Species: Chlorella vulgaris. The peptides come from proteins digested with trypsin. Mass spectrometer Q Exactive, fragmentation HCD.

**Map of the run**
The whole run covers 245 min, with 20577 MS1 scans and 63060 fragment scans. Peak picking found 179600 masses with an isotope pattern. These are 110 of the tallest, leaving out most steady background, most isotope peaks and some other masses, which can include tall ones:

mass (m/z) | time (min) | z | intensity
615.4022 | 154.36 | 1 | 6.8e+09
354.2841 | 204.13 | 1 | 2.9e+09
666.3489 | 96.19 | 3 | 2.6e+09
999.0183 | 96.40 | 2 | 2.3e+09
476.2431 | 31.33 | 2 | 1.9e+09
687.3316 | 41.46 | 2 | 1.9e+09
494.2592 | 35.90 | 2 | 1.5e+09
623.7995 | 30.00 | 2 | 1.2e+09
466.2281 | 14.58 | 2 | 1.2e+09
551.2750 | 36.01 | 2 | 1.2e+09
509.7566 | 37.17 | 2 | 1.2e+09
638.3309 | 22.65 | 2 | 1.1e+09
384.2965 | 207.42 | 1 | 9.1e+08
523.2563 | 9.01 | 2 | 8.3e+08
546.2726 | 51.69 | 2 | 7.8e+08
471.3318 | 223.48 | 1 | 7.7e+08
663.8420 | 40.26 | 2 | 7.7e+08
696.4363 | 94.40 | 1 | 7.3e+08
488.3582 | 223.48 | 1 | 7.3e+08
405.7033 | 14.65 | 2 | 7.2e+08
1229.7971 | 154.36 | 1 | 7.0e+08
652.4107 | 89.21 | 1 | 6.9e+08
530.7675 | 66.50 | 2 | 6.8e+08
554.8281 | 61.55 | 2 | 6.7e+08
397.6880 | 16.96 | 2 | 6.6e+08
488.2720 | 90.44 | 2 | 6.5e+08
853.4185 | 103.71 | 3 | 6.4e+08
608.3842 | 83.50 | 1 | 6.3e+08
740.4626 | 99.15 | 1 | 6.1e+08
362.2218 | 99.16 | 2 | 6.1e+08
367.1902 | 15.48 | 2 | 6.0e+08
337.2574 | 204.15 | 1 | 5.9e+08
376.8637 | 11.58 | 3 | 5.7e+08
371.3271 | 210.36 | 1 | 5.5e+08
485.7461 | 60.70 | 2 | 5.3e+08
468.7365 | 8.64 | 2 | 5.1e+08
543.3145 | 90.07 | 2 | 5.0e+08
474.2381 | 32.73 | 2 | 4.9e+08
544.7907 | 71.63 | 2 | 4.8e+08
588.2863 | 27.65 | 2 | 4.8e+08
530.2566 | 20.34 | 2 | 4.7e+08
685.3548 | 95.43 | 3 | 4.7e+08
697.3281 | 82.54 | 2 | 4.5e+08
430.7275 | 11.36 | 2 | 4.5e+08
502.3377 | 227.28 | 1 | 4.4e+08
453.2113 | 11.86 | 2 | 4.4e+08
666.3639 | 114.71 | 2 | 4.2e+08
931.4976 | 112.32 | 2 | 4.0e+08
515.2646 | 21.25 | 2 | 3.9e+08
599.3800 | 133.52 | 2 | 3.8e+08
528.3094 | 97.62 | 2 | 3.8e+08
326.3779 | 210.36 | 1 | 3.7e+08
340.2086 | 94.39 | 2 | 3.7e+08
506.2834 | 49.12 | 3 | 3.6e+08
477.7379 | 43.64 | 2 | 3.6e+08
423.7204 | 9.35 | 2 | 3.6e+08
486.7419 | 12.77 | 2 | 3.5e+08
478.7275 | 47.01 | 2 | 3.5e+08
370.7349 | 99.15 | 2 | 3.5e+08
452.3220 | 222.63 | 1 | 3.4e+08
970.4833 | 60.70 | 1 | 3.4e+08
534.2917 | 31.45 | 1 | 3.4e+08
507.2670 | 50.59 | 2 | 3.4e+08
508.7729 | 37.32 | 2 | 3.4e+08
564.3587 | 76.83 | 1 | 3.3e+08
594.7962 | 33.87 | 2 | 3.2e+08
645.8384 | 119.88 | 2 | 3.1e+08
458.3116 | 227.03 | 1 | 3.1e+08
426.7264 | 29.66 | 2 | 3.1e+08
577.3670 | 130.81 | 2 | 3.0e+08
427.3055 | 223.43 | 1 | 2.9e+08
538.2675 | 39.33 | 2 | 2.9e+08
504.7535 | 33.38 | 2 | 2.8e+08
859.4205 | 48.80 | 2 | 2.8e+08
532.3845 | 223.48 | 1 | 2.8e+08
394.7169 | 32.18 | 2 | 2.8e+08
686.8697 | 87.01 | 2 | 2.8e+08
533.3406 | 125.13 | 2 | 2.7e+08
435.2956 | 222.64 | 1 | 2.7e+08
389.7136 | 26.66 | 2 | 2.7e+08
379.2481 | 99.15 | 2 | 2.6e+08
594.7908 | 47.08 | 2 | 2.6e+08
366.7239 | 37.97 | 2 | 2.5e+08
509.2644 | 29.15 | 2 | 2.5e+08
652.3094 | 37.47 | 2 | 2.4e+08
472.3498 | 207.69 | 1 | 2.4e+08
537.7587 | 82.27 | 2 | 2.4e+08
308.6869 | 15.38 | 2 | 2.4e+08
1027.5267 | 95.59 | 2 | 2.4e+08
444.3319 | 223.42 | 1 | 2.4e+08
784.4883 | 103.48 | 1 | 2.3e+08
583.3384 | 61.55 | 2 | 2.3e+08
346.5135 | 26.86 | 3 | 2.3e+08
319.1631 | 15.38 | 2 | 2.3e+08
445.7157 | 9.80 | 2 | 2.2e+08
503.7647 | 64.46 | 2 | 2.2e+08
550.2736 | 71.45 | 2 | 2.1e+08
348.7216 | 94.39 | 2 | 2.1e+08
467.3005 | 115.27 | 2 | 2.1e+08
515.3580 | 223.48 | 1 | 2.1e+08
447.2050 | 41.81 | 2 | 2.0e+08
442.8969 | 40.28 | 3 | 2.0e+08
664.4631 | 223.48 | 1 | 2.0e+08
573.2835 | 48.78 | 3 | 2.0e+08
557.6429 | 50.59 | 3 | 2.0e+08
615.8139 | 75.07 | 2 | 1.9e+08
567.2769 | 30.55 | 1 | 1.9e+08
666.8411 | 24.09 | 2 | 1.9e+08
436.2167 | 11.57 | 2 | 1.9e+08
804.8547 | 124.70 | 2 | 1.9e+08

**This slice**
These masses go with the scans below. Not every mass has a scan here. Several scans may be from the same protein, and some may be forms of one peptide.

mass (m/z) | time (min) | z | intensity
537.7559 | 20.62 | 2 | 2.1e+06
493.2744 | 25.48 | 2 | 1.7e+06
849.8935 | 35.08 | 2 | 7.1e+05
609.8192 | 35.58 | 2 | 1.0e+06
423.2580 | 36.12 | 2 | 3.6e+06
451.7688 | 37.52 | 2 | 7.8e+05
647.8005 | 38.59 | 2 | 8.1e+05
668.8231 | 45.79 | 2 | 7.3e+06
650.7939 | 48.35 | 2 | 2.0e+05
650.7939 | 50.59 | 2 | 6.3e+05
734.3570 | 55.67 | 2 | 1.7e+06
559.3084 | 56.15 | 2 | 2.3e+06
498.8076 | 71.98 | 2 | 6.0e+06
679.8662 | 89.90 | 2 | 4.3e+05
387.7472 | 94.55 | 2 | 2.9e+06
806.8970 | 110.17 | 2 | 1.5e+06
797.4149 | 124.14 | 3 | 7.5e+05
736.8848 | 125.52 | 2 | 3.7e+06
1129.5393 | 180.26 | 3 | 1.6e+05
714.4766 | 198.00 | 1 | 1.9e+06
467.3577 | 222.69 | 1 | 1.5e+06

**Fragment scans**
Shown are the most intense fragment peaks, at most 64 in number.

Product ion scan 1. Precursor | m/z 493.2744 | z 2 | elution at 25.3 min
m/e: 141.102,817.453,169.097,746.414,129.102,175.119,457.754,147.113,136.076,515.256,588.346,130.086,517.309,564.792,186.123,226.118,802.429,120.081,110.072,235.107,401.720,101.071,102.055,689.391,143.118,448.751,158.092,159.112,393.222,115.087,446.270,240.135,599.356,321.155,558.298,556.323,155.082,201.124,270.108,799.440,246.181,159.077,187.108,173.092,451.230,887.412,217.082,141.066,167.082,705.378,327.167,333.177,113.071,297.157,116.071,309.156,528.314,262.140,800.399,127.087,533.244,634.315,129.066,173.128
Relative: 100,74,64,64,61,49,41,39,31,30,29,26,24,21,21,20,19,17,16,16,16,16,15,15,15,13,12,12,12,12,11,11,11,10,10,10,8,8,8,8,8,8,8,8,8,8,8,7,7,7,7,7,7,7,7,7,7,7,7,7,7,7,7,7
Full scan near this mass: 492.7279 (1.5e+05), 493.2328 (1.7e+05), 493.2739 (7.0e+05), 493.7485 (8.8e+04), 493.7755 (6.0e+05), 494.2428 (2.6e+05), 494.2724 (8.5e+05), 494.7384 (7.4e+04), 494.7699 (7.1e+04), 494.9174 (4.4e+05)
Interpreted peaks:
175.119: y1 +R
446.270: y4 +ASL
517.309: y5 +A
588.346: y6 +A
689.391: y7 +T
746.414: y8 +G
817.453: y9 +A
457.754: y10(2+) +P
169.097: b2 +AP
240.135: b3 +A
297.157: b4 +G
158.092: y1-NH3
799.440: y9-H2O
448.751: y10-H2O(2+)
451.230: b6-H2O
141.102: a2
101.071: int(AG-CO)
129.066: int(AG)
141.066: int(GT-H2O)
155.082: int(TA-H2O)
159.077: int(GT)
173.092: int(TA)
173.128: int(SL-CO)
201.124: int(SL)
226.118: int(PAG)
327.167: int(PAGT)
Rank 1: APAGTAAASLR - high, 99%
Source protein: MSP domain-containing protein (D9Q98_007044, A0A9D4TJB4)

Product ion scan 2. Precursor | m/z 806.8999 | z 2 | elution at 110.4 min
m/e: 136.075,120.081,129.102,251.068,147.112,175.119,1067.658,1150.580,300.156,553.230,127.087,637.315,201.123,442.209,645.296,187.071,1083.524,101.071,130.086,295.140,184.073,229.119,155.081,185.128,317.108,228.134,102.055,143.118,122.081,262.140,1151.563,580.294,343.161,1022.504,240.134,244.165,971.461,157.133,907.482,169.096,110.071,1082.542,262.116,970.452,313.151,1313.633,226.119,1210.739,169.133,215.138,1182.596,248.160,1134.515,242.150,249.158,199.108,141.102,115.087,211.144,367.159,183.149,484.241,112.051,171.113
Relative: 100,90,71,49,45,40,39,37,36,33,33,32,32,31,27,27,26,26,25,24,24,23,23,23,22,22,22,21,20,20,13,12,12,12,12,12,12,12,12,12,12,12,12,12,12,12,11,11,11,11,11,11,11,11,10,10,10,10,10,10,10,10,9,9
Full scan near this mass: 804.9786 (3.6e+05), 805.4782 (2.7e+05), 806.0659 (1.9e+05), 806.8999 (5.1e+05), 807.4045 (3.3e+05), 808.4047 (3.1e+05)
Interpreted peaks:
147.112: y1 +K
262.140: y2 +D
907.482: y8
1022.504: y9 +D
1150.580: y11 +GA
1313.633: y12 +Y
187.071: b2 +AD
300.156: b3 +I
129.102: y1-H2O
130.086: y1-NH3
120.081: immonium F
136.075: immonium Y
Rank 1: ADIYGADFTNALVDK - high, 99%
Source protein: Thylakoid lumenal protein (D9Q98_002024, A0A9D4TVW6)

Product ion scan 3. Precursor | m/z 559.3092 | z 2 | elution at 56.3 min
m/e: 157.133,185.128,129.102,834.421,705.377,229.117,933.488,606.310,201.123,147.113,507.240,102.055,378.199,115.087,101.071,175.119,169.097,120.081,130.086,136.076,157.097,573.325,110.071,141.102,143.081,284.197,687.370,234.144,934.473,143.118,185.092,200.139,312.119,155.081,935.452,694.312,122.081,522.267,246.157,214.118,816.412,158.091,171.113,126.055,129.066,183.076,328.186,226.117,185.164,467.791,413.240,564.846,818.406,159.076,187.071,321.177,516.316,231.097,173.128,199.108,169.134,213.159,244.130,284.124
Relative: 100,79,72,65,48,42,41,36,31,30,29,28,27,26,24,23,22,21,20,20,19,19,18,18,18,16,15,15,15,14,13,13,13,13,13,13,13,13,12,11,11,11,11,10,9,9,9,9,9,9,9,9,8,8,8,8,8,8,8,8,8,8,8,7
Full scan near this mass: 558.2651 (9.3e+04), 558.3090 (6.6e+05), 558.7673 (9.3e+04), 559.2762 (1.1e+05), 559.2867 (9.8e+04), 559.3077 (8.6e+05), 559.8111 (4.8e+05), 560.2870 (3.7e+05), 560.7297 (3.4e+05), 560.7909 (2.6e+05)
Interpreted peaks:
147.113: y1 +K
234.144: y2 +S
321.177: y3 +S
378.199: y4 +G
507.240: y5 +E
606.310: y6 +V
705.377: y7 +V
834.421: y8 +E
933.488: y9 +V
185.128: b2 +AL
284.197: b3 +V
413.240: b4 +E
129.102: y1-H2O
130.086: y1-NH3
687.370: y7-H2O
816.412: y8-H2O
157.133: a2
159.076: int(EG-CO)
185.164: int(LV-CO)
187.071: int(EG)
201.123: int(VE-CO)
213.159: int(LV)
229.117: int(VE)
328.186: int(VEV)
102.055: immonium E
Rank 1: ALVEVVEGSSK - high, 99%
Source protein: Proteasome subunit alpha type (D9Q98_000669, A0A9D4Z251)

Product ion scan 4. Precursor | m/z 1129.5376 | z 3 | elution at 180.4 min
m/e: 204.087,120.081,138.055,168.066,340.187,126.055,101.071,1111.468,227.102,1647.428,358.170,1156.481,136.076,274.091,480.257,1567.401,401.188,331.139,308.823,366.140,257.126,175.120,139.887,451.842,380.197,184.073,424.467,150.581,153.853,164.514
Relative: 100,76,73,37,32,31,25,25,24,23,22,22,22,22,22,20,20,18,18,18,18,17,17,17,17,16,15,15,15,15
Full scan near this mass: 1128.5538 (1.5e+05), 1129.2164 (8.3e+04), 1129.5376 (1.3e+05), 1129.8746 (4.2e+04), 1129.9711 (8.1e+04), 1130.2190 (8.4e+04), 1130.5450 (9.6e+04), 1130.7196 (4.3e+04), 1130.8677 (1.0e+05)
Interpreted peaks: none
Rank 1: unassigned

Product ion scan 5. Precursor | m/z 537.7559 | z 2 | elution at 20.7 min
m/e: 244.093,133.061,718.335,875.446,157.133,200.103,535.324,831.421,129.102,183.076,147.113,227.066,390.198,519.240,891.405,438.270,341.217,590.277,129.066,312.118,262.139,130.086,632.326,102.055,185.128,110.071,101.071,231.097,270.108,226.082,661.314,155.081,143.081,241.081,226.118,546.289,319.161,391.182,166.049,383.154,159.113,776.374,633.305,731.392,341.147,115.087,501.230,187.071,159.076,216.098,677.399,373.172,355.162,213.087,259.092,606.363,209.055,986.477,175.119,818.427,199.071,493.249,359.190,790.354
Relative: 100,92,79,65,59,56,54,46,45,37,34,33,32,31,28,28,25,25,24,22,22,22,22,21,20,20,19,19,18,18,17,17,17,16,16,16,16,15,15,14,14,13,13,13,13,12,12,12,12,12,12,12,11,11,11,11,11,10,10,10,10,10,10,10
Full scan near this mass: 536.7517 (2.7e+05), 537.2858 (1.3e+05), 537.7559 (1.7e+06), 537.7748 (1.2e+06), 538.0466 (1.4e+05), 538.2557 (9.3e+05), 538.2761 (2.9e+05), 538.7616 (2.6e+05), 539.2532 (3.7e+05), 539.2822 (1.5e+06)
Interpreted peaks:
147.113: y1 +K
262.139: y2 +D
391.182: y3 +E
519.240: y4 +Q
590.277: y5 +A
661.314: y6 +A
718.335: y7 +G
831.421: y8 +L
244.093: b2 +DQ
129.102: y1-H2O
130.086: y1-NH3
373.172: y3-H2O
501.230: y4-H2O
226.082: b2-H2O
227.066: b2-NH3
216.098: a2
200.103: int(GAA)
101.071: immonium Q
102.055: immonium E
Rank 1: DQLGAAQEDK - high, 99%
Source protein: MSP domain-containing protein (D9Q98_007044, A0A9D4TJB4)

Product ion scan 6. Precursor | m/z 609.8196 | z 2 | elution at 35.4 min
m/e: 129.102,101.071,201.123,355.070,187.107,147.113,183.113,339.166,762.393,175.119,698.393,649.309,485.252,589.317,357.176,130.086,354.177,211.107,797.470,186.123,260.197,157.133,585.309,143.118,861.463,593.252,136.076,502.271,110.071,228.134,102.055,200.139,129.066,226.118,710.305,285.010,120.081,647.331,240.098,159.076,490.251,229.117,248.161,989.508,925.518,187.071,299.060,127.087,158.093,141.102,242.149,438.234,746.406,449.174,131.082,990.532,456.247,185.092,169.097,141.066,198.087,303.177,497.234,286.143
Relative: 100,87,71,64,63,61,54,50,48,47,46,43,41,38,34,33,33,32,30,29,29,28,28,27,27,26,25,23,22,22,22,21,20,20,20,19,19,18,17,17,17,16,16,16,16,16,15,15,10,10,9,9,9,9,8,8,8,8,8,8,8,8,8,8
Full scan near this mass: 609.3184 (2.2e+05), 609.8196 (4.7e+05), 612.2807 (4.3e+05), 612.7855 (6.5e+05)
Interpreted peaks:
175.119: y1 +R
303.177: y2 +Q
502.271: y4 +QA
649.309: y5 +M[+15.9949]
762.393: y6 +I
861.463: y7 +V
989.508: y8 +Q
229.117: b2 +EV
357.176: b3 +Q
456.247: b4 +V
158.093: y1-NH3
485.252: y4-NH3
585.309: y5-CH4SO
698.393: y6-CH4SO
925.518: y8-CH4SO
211.107: b2-H2O
339.166: b3-H2O
438.234: b4-H2O
102.055: a1
201.123: a2
101.071: immonium Q
Rank 1: EVQVIM[+15.9949]QAQR at M+1 - high, 99%
Source protein: MSP domain-containing protein (D9Q98_007044, A0A9D4TJB4)

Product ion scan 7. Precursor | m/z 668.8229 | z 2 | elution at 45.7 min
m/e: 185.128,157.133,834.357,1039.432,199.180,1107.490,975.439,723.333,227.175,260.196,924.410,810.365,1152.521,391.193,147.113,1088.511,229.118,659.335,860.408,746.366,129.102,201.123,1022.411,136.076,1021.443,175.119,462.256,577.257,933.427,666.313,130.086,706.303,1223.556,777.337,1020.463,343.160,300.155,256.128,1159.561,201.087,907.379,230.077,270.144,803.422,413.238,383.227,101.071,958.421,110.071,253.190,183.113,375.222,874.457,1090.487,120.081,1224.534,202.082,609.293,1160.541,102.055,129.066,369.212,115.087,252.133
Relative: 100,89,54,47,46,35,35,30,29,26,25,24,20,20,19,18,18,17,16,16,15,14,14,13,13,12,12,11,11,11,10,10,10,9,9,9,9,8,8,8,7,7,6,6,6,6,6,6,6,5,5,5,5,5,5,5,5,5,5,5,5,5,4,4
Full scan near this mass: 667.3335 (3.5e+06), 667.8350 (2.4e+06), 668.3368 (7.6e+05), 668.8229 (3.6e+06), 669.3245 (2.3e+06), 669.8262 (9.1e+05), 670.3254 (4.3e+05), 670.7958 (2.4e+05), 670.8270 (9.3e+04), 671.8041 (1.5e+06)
Interpreted peaks:
147.113: y1 +K
260.196: y2 +L
375.222: y3 +D
462.256: y4 +S
609.293: y5 +M[+15.9949]
666.313: y6 +G
723.333: y7 +G
810.365: y8 +S
924.410: y9 +N
1039.432: y10 +D
1152.521: y11 +I
1223.556: y12 +A
185.128: b2 +IA
413.238: b4 +ID
129.102: y1-H2O
130.086: y1-NH3
659.335: y7-CH4SO
706.303: y7-NH3
746.366: y8-CH4SO
860.408: y9-CH4SO
907.379: y9-NH3
975.439: y10-CH4SO
1022.411: y10-NH3
1159.561: y12-CH4SO
157.133: a2
201.123: int(ID-CO)
202.082: int(NS)
229.118: int(ID)
230.077: int(DN)
300.155: int(AID)
343.160: int(IDN)
Rank 1: IAIDNSGGM[+15.9949]SDLK - high, 99%
Source protein: DNA polymerase zeta catalytic subunit (D9Q98_000516, A0A9D4TZ63)
Looks chimeric with: ILSSVGAEADSER (2+), giving y1 175.119, b2 227.175, y3 391.193, y5 577.257, y7 777.337, y8 834.357, y9 933.427, y10 1020.463, y11 1107.490

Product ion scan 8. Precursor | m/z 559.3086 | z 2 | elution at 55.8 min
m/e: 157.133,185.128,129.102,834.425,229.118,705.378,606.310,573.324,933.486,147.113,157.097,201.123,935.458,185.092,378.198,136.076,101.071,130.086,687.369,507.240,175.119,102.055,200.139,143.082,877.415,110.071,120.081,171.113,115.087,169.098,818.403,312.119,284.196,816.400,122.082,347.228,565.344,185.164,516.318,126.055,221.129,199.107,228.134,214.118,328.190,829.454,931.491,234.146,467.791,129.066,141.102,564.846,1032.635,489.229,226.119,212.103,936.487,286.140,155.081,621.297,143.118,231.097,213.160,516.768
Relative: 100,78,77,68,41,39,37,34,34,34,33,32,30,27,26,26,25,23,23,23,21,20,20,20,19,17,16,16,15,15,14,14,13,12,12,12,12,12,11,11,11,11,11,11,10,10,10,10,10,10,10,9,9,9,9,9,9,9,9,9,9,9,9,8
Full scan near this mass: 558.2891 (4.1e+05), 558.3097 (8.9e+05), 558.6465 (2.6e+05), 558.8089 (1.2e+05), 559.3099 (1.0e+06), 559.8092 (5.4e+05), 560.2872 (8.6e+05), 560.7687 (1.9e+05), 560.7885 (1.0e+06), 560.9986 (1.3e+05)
The same precursor as scan 3. Recurring here: that scan's y1, y2, y4, y5, y6, y7, y8 and y9.
Interpreted peaks:
147.113: y1 +K
234.146: y2 +S
378.198: y4 +GS
507.240: y5 +E
606.310: y6 +V
705.378: y7 +V
834.425: y8 +E
933.486: y9 +V
185.128: b2 +AL
284.196: b3 +V
129.102: y1-H2O
130.086: y1-NH3
489.229: y5-H2O
687.369: y7-H2O
157.133: a2
286.140: int(VEG)
102.055: immonium E
Rank 1: ALVEVVEGSSK - high, 99%
Source protein: Proteasome subunit alpha type (D9Q98_000669, A0A9D4Z251)

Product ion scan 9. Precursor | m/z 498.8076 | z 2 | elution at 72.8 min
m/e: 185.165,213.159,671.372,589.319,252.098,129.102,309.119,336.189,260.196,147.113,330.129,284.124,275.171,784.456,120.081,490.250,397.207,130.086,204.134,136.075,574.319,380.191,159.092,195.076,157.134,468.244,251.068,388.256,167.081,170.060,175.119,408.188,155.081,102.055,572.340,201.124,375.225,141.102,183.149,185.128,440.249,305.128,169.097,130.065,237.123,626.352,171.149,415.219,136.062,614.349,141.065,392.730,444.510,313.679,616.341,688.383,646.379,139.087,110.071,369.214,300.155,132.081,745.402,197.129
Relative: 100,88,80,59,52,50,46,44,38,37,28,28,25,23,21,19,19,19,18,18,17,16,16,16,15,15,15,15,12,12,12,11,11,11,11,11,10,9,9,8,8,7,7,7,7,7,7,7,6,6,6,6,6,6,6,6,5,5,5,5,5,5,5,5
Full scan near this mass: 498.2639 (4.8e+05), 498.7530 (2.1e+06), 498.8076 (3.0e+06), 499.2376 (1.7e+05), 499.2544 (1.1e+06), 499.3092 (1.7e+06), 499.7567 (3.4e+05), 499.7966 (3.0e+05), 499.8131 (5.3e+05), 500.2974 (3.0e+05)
Interpreted peaks: none
Rank 1: unassigned

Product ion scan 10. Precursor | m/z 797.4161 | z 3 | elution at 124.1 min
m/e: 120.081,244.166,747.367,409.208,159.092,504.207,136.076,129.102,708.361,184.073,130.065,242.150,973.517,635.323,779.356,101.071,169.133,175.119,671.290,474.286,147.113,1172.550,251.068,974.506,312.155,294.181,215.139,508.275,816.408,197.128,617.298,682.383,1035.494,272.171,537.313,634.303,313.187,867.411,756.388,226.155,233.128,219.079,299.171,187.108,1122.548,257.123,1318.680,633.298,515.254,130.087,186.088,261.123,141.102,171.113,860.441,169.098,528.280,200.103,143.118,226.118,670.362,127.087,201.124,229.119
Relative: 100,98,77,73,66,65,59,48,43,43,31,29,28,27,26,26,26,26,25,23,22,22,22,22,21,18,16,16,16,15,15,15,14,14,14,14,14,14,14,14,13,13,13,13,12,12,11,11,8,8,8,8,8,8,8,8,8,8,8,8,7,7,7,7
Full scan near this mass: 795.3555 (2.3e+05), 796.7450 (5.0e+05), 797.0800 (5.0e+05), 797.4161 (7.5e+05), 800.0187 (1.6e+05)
Interpreted peaks:
147.113: y1 +K
244.166: y2 +P
747.367: y6
860.441: y7 +L
1122.548: y9 +DF
1318.680: y11 +PV
708.361: y12(2+) +P
242.150: b2 +LQ
682.383: b6
973.517: b9 +YGA
129.102: y1-H2O
130.087: y1-NH3
226.155: y2-H2O
633.298: y5-NH3
537.313: b5-NH3
226.118: int(GAP)
294.181: int(PPV)
312.155: int(PVD)
313.187: int(QLA)
409.208: int(PPVD)
504.207: int(PYQD)
101.071: immonium Q
120.081: immonium F
136.076: immonium Y
634.303: y5-NH3 13C
Rank 1: LQLAQQYGAPPVDFLPYQDPK at M+2 - fairly high, 90%
Source protein: UspA domain-containing protein (D9Q98_009032, A0A9D4TH10)

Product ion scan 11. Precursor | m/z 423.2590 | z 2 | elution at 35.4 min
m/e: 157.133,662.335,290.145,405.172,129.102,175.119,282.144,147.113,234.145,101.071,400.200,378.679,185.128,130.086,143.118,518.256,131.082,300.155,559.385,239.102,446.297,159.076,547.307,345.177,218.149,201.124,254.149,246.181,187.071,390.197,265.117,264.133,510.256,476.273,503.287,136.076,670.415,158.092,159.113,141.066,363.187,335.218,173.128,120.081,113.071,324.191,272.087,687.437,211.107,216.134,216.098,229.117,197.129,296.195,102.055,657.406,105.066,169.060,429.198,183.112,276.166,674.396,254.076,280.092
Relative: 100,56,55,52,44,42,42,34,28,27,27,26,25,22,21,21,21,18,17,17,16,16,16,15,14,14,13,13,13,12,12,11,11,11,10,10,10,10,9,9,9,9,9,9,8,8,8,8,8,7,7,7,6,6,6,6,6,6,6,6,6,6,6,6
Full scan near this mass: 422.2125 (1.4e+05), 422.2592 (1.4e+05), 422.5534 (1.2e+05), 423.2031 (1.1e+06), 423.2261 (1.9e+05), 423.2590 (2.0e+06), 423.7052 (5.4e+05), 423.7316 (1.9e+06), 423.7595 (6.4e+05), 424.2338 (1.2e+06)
Interpreted peaks:
147.113: y1 +K
246.181: y2 +V
446.297: y4 +SL
559.385: y5 +I
687.437: y6 +Q
159.076: b2 +AS
129.102: y1-H2O
130.086: y1-NH3
670.415: y6-NH3
335.218: y6-H2O(2+)
141.066: b2-H2O
131.082: a2
101.071: immonium Q
Rank 1: ASQISLVK - high, 99%
Source protein: Cytochrome c oxidase subunit 5C (D9Q98_005619, A0A9D4YW43)

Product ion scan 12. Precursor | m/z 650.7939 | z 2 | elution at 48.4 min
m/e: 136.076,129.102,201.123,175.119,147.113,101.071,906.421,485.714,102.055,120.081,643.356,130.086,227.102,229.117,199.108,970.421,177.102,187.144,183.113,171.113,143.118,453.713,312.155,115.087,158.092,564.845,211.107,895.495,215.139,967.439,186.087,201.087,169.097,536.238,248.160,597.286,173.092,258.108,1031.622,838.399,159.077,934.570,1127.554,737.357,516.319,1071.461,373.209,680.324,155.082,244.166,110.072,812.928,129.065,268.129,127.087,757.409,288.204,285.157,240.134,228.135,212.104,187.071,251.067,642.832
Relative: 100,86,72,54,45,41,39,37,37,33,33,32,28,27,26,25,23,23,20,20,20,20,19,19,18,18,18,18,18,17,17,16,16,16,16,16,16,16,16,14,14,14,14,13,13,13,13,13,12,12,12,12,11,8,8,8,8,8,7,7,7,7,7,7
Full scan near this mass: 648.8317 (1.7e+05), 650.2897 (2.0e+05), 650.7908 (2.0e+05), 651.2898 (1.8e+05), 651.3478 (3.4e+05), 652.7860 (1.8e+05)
Interpreted peaks:
147.113: y1 +K
248.160: y2 +T
597.286: y5 +FDS
970.421: y8 +PEM[+15.9949]
485.714: y8(2+)
1071.461: y9 +T
536.238: y9(2+)
229.117: b2 +EV
129.102: y1-H2O
130.086: y1-NH3
680.324: y6-CH4SO
906.421: y8-CH4SO
453.713: y8-CH4SO(2+)
211.107: b2-H2O
312.155: b3-H2O
102.055: a1
201.123: a2
120.081: immonium F
Rank 1: EVTPEM[+15.9949]FDSTK at M+1 - high, 98%
Source protein: MSP domain-containing protein (D9Q98_007044, A0A9D4TJB4)

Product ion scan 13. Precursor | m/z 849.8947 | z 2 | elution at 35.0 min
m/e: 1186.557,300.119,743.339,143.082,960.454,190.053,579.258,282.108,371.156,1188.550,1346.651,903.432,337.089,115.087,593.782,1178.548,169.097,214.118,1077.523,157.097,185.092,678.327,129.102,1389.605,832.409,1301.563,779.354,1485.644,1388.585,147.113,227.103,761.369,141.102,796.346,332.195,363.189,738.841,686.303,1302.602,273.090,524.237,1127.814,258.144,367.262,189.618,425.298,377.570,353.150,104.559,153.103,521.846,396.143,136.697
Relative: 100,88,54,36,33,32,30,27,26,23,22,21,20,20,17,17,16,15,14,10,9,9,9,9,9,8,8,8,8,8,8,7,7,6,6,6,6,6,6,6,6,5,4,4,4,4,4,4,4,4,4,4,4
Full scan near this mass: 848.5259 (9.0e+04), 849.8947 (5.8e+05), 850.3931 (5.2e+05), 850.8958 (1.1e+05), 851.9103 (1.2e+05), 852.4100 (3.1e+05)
Interpreted peaks:
147.113: y1 +K
363.189: y3 +SE
579.258: y5 +SE
678.327: y6 +V
903.432: y8 +PQ
960.454: y9 +G
1186.557: y11 +PE
593.782: y11(2+)
1301.563: y12 +D
1485.644: y14 +PS
743.339: y14(2+)
143.082: b2 +AA
214.118: b3 +A
796.346: b9
129.102: y1-H2O
258.144: y2-H2O
686.303: y13-NH3(2+)
115.087: a2
141.102: int(AP-CO)
157.097: int(PS-CO)
169.097: int(AP)
185.092: int(PS)
227.103: int(PE)
282.108: int(PSD-H2O)
300.119: int(PSD)
371.156: int(APSD)
Rank 1: AAAPSDPEGPQVSESEK - high, 99%
Source protein: Thylakoid lumenal protein (D9Q98_002024, A0A9D4TVW6)

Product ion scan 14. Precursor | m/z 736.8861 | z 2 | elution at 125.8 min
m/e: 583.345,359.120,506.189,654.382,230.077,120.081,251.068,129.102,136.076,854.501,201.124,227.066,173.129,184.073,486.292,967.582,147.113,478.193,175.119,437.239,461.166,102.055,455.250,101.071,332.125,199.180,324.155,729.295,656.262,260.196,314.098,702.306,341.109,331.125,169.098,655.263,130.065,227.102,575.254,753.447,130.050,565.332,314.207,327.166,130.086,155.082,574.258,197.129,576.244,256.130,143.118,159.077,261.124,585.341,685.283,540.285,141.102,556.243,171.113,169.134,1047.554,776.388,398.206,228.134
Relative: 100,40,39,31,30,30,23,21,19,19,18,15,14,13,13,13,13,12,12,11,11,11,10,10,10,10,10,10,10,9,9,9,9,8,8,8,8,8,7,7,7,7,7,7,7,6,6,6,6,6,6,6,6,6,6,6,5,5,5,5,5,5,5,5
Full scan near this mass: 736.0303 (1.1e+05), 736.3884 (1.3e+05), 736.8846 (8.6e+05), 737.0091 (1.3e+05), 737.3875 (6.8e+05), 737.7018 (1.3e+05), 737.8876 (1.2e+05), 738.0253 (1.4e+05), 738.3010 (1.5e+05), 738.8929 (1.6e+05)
Interpreted peaks:
147.113: y1 +K
260.196: y2 +L
486.292: y4 +PE
583.345: y5 +P
654.382: y6 +A
753.447: y7 +V
854.501: y8 +T
967.582: y9 +L
130.050: b1 +[+42.0106]-S
359.120: b3 +DN
506.189: b4 +F
129.102: y1-H2O
130.086: y1-NH3
565.332: y5-H2O
227.066: b2-H2O
341.109: b3-H2O
702.306: b6-H2O
102.055: a1
331.125: a3
478.193: a4
141.102: int(AP-CO)
143.118: int(VA-CO)
169.098: int(AP)
171.113: int(VA)
173.129: int(TV-CO)
201.124: int(TV)
227.102: int(PE)
230.077: int(DN)
314.207: int(LTV)
324.155: int(PPE)
437.239: int(PPEL)
120.081: immonium F
Rank 1: [+42.0106]-SDNFLTVAPPELK - high, 99%
Source protein: MSP domain-containing protein (D9Q98_007044, A0A9D4TJB4)

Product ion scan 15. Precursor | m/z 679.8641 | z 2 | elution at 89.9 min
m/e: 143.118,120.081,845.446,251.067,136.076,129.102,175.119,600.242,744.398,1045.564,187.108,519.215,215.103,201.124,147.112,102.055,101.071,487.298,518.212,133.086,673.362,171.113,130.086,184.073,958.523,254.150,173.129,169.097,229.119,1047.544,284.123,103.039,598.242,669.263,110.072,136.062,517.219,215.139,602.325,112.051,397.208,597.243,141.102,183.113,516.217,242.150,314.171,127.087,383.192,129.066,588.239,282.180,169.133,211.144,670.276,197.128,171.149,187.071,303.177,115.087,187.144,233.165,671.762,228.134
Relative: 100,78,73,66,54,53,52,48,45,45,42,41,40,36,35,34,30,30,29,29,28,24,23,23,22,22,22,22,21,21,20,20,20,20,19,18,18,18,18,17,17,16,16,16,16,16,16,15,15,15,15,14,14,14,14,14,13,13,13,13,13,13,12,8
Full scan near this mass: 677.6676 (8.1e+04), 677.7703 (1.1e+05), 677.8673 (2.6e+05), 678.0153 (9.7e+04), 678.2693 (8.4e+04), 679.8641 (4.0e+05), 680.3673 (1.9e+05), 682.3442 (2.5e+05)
Interpreted peaks:
175.119: y1 +R
303.177: y3 +AG
487.298: y5 +LA
602.325: y6 +D
673.362: y7 +A
744.398: y8 +A
845.446: y9 +T
958.523: y10 +L
1045.564: y11 +S
215.103: b2 +VD
314.171: b3 +V
383.192: b4-H2O
187.108: a2
Rank 1: VDVSLTAADLAAGR - high, 99%
Source protein: Protein kinase domain-containing protein (D9Q98_000868, A0A9D4TZ54)

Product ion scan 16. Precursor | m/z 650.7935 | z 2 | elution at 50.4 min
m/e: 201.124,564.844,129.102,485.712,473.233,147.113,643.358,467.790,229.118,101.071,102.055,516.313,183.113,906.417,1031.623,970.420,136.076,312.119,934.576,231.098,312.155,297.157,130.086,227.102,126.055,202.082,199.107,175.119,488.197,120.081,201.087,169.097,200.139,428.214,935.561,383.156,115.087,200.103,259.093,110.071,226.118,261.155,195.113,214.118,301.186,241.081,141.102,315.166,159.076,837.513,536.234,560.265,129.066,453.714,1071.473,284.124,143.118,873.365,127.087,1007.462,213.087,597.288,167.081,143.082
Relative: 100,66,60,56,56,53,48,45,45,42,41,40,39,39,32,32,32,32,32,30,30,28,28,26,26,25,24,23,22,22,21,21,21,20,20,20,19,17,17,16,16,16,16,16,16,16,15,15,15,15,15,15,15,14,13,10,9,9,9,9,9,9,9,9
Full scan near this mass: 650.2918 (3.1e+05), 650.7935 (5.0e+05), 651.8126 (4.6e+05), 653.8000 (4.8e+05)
Interpreted peaks:
147.113: y1 +K
597.288: y5
873.365: y7 +EM[+15.9949]
970.420: y8 +P
485.712: y8(2+)
1071.473: y9 +T
536.234: y9(2+)
229.118: b2 +EV
129.102: y1-H2O
130.086: y1-NH3
906.417: y8-CH4SO
453.714: y8-CH4SO(2+)
1007.462: y9-CH4SO
312.155: b3-H2O
102.055: a1
201.124: a2
120.081: immonium F
Rank 1: EVTPEM[+15.9949]FDSTK at M+1 - high, 99%
Source protein: MSP domain-containing protein (D9Q98_007044, A0A9D4TJB4)

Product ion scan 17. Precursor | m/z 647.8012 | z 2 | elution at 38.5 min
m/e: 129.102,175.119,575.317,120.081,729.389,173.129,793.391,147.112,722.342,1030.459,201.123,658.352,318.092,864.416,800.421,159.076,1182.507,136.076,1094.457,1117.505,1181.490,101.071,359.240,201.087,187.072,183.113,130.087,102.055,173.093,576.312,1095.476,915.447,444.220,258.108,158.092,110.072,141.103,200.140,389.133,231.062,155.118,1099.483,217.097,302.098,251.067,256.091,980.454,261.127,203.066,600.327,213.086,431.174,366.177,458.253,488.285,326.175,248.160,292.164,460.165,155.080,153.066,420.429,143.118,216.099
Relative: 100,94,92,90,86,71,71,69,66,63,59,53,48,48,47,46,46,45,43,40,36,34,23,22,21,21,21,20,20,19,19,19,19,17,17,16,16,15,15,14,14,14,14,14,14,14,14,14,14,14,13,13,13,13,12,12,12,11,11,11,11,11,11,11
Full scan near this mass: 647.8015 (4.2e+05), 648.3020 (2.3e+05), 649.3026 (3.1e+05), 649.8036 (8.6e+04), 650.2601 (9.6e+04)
Interpreted peaks:
175.119: y1 +R
359.240: y3 +AI
488.285: y4 +E
575.317: y5 +S
722.342: y6 +M[+15.9949]
793.391: y7 +A
864.416: y8 +A
1094.457: y10 +DD
1181.490: y11 +S
201.123: b2 +LS
431.174: b4 +DD
158.092: y1-NH3
658.352: y6-CH4SO
729.389: y7-CH4SO
800.421: y8-CH4SO
915.447: y9-CH4SO
1117.505: y11-CH4SO
183.113: b2-H2O
173.129: a2
258.108: int(DAA)
302.098: int(DDA)
318.092: int(SDD)
389.133: int(SDDA)
102.055: immonium E
Rank 1: LSDDAAM[+15.9949]SEAIR - high, 99%
Source protein: Protein kinase domain-containing protein (D9Q98_000868, A0A9D4TZ54)

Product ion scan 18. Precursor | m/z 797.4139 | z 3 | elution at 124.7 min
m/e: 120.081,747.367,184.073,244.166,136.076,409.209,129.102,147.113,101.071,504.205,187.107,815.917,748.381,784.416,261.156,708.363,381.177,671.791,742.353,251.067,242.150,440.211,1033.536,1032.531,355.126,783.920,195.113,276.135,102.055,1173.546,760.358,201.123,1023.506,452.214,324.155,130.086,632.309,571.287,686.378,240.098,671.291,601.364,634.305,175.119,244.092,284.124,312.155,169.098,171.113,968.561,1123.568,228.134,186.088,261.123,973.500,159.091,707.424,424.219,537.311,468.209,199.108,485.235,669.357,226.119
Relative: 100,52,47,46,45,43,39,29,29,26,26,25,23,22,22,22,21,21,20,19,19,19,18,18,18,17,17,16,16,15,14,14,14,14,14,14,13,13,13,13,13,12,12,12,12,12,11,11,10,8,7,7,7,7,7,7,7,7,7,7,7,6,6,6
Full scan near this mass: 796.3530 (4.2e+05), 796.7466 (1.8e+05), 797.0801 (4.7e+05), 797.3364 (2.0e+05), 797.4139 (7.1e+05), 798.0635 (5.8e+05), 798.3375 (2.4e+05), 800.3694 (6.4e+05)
Interpreted peaks:
147.113: y1 +K
244.166: y2 +P
747.367: y6
708.363: y12(2+)
242.150: b2 +LQ
129.102: y1-H2O
130.086: y1-NH3
632.309: y5-H2O
226.119: int(GAP)
312.155: int(PVD)
409.209: int(PPVD)
504.205: int(PYQD)
669.357: int(PPVDFL)
101.071: immonium Q
120.081: immonium F
136.076: immonium Y
Rank 1: LQLAQQYGAPPVDFLPYQDPK at M+2 - medium, 75%
Source protein: UspA domain-containing protein (D9Q98_009032, A0A9D4TH10), if the peptide is right

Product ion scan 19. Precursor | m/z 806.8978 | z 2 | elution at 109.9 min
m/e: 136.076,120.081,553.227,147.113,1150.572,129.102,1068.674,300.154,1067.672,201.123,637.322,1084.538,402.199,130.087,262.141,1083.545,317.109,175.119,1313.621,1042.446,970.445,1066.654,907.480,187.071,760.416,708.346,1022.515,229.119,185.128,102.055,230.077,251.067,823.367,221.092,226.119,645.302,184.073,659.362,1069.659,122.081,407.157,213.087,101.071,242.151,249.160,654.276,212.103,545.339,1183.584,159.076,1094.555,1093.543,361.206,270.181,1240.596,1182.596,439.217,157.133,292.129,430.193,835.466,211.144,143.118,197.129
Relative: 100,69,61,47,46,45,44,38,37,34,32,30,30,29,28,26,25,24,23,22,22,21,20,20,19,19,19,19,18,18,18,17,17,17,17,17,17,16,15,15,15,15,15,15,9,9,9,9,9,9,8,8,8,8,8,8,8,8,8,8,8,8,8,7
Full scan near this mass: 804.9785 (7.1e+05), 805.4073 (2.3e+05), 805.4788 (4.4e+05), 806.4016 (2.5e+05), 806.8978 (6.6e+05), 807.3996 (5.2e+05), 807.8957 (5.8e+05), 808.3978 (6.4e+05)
The same precursor as scan 2. Recurring here: scan 2's b2, b3, y1, y2, y8, y9, y11 and y12.
Interpreted peaks:
147.113: y1 +K
262.141: y2 +D
361.206: y3 +V
545.339: y5 +AL
659.362: y6 +N
760.416: y7 +T
907.480: y8 +F
1022.515: y9 +D
1093.543: y10 +A
1150.572: y11 +G
1313.621: y12 +Y
187.071: b2 +AD
300.154: b3 +I
129.102: y1-H2O
130.087: y1-NH3
159.076: a2
292.129: int(YGA)
407.157: int(YGAD)
120.081: immonium F
136.076: immonium Y
1094.555: y10 13C
Rank 1: ADIYGADFTNALVDK - high, 99%
Source protein: Thylakoid lumenal protein (D9Q98_002024, A0A9D4TVW6)

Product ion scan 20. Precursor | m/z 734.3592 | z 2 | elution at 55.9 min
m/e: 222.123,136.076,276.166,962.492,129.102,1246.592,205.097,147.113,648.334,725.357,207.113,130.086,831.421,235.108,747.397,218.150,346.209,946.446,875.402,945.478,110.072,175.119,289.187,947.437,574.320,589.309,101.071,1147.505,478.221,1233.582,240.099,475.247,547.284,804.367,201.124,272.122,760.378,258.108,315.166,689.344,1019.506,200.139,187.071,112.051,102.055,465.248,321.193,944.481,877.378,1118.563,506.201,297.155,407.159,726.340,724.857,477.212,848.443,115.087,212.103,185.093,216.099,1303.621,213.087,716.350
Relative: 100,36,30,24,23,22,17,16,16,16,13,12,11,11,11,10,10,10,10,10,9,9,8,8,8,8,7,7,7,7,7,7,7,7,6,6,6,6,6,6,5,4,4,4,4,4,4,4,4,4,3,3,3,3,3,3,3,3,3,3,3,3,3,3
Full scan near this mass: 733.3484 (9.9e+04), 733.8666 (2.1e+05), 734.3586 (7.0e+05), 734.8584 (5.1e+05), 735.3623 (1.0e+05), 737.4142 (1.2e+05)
Interpreted peaks:
175.119: y1 +R
276.166: y2 +T
547.284: y5 +GVD
648.334: y6 +T
747.397: y7 +V
848.443: y8 +T
962.492: y9 +N
1118.563: y11 +GV
235.108: b2 +YA
407.159: b4 +DG
831.421: y8-NH3
944.481: y9-H2O
945.478: y9-NH3
207.113: a2
725.357: parent-H2O(2+)
272.122: int(DGV)
297.155: int(VNT-H2O)
315.166: int(VNT)
136.076: immonium Y
Rank 1: YADGVNTVTGVDTR - high, 99%
Source protein: Thylakoid lumenal protein (D9Q98_002024, A0A9D4TVW6)

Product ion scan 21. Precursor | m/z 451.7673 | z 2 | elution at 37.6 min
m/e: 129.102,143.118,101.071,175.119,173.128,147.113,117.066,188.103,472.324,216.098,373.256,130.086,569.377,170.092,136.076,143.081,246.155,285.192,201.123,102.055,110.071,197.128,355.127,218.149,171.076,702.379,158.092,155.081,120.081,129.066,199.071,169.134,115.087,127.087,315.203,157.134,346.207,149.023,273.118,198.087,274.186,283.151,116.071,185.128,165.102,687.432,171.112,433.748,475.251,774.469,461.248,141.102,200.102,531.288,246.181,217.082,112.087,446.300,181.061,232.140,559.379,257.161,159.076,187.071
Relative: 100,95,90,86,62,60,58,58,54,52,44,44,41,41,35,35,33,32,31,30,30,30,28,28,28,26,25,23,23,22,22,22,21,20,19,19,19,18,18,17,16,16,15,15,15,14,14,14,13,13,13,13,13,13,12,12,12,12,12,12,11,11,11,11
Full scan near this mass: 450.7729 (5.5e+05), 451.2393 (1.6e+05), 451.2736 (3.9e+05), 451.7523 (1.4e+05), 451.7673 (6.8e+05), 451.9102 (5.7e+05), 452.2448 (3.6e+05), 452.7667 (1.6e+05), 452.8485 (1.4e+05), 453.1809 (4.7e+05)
Relative to scan 11, this peptide measures about 57.02 Da heavier. The peaks in common include that scan's y1, y2, y4, y5 and y6. Shifted by that mass: that scan's b2 to 216.098.
Interpreted peaks:
147.113: y1 +K
246.181: y2 +V
446.300: y4 +SL
559.379: y5 +I
687.432: y6 +Q
774.469: y7 +S
129.066: b1 +[+57.0215]-A
216.098: b2 +S
129.102: y1-H2O
130.086: y1-NH3
198.087: b2-H2O
101.071: a1
188.103: a2
Rank 1: [+57.0215]-ASQISLVK - medium, 80%
Source protein: Cytochrome c oxidase subunit 5C (D9Q98_005619, A0A9D4YW43), if the peptide is right

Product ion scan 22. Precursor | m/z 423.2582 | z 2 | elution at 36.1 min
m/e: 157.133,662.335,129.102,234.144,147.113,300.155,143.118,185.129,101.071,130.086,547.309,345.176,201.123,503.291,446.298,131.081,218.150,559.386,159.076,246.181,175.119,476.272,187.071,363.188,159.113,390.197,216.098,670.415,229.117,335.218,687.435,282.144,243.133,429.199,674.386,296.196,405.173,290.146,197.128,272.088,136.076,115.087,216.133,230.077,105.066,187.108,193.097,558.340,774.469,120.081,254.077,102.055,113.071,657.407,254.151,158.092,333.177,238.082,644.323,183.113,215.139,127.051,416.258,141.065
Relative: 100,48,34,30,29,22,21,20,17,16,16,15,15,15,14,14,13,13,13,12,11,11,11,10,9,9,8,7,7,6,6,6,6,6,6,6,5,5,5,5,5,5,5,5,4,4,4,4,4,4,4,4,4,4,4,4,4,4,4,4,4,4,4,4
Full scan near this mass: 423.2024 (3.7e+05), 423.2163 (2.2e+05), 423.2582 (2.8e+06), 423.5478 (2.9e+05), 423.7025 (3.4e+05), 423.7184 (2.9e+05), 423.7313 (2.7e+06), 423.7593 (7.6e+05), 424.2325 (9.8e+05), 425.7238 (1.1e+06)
The same precursor as scan 11. Shared peaks include scan 11's b2, y1, y2, y4, y5 and y6.
Interpreted peaks:
147.113: y1 +K
246.181: y2 +V
446.298: y4 +SL
559.386: y5 +I
687.435: y6 +Q
774.469: y7 +S
159.076: b2 +AS
129.102: y1-H2O
130.086: y1-NH3
215.139: y4-NH3(2+)
670.415: y6-NH3
335.218: y6-H2O(2+)
141.065: b2-H2O
131.081: a2
101.071: immonium Q
Rank 1: ASQISLVK - high, 99%
Source protein: Cytochrome c oxidase subunit 5C (D9Q98_005619, A0A9D4YW43)

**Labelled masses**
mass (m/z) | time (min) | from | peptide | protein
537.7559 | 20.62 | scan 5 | DQLGAAQEDK | MSP domain-containing protein (A0A9D4TJB4)
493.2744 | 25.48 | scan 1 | APAGTAAASLR | MSP domain-containing protein (A0A9D4TJB4)
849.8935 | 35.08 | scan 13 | AAAPSDPEGPQVSESEK | Thylakoid lumenal protein (A0A9D4TVW6)
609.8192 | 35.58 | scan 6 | EVQVIM[+15.9949]QAQR at M+1 | MSP domain-containing protein (A0A9D4TJB4)
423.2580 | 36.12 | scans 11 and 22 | ASQISLVK | Cytochrome c oxidase subunit 5C (A0A9D4YW43)
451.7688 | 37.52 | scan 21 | [+57.0215]-ASQISLVK (uncertain) | Cytochrome c oxidase subunit 5C (A0A9D4YW43), if the peptide is right
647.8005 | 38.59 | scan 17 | LSDDAAM[+15.9949]SEAIR | Protein kinase domain-containing protein (A0A9D4TZ54)
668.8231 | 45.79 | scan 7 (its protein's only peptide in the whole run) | IAIDNSGGM[+15.9949]SDLK | DNA polymerase zeta catalytic subunit (A0A9D4TZ63) (rests on one peptide)
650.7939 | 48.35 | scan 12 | EVTPEM[+15.9949]FDSTK at M+1 | MSP domain-containing protein (A0A9D4TJB4)
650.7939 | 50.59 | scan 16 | EVTPEM[+15.9949]FDSTK at M+1 | MSP domain-containing protein (A0A9D4TJB4)
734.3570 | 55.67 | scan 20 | YADGVNTVTGVDTR | Thylakoid lumenal protein (A0A9D4TVW6)
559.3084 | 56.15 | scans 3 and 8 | ALVEVVEGSSK | Proteasome subunit alpha type (A0A9D4Z251)
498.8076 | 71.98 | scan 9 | no label | -
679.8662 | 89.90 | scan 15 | VDVSLTAADLAAGR | Protein kinase domain-containing protein (A0A9D4TZ54)
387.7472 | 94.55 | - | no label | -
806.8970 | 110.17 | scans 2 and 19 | ADIYGADFTNALVDK | Thylakoid lumenal protein (A0A9D4TVW6)
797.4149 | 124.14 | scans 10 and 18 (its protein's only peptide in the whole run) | LQLAQQYGAPPVDFLPYQDPK at M+2 | UspA domain-containing protein (A0A9D4TH10) (rests on one peptide)
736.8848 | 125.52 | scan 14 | [+42.0106]-SDNFLTVAPPELK | MSP domain-containing protein (A0A9D4TJB4)
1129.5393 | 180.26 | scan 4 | no label | -
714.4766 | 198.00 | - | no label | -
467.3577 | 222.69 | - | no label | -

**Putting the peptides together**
- Scans 1, 5, 6, 12, 14 and 16: 5 peptides of MSP domain-containing protein (D9Q98_007044, A0A9D4TJB4). These scans cover residues 2-14, 65-74, 102-112 and 156-176 of its 249 residues.
- Scans 2, 13, 19 and 20: 3 peptides of Thylakoid lumenal protein (D9Q98_002024, A0A9D4TVW6). These scans cover residues 175-189, 198-211 and 224-240 of its 252 residues.
- Scans 15 and 17: 2 peptides of Protein kinase domain-containing protein (D9Q98_000868, A0A9D4TZ54). These scans cover residues 381-392 and 420-433 of its 1417 residues.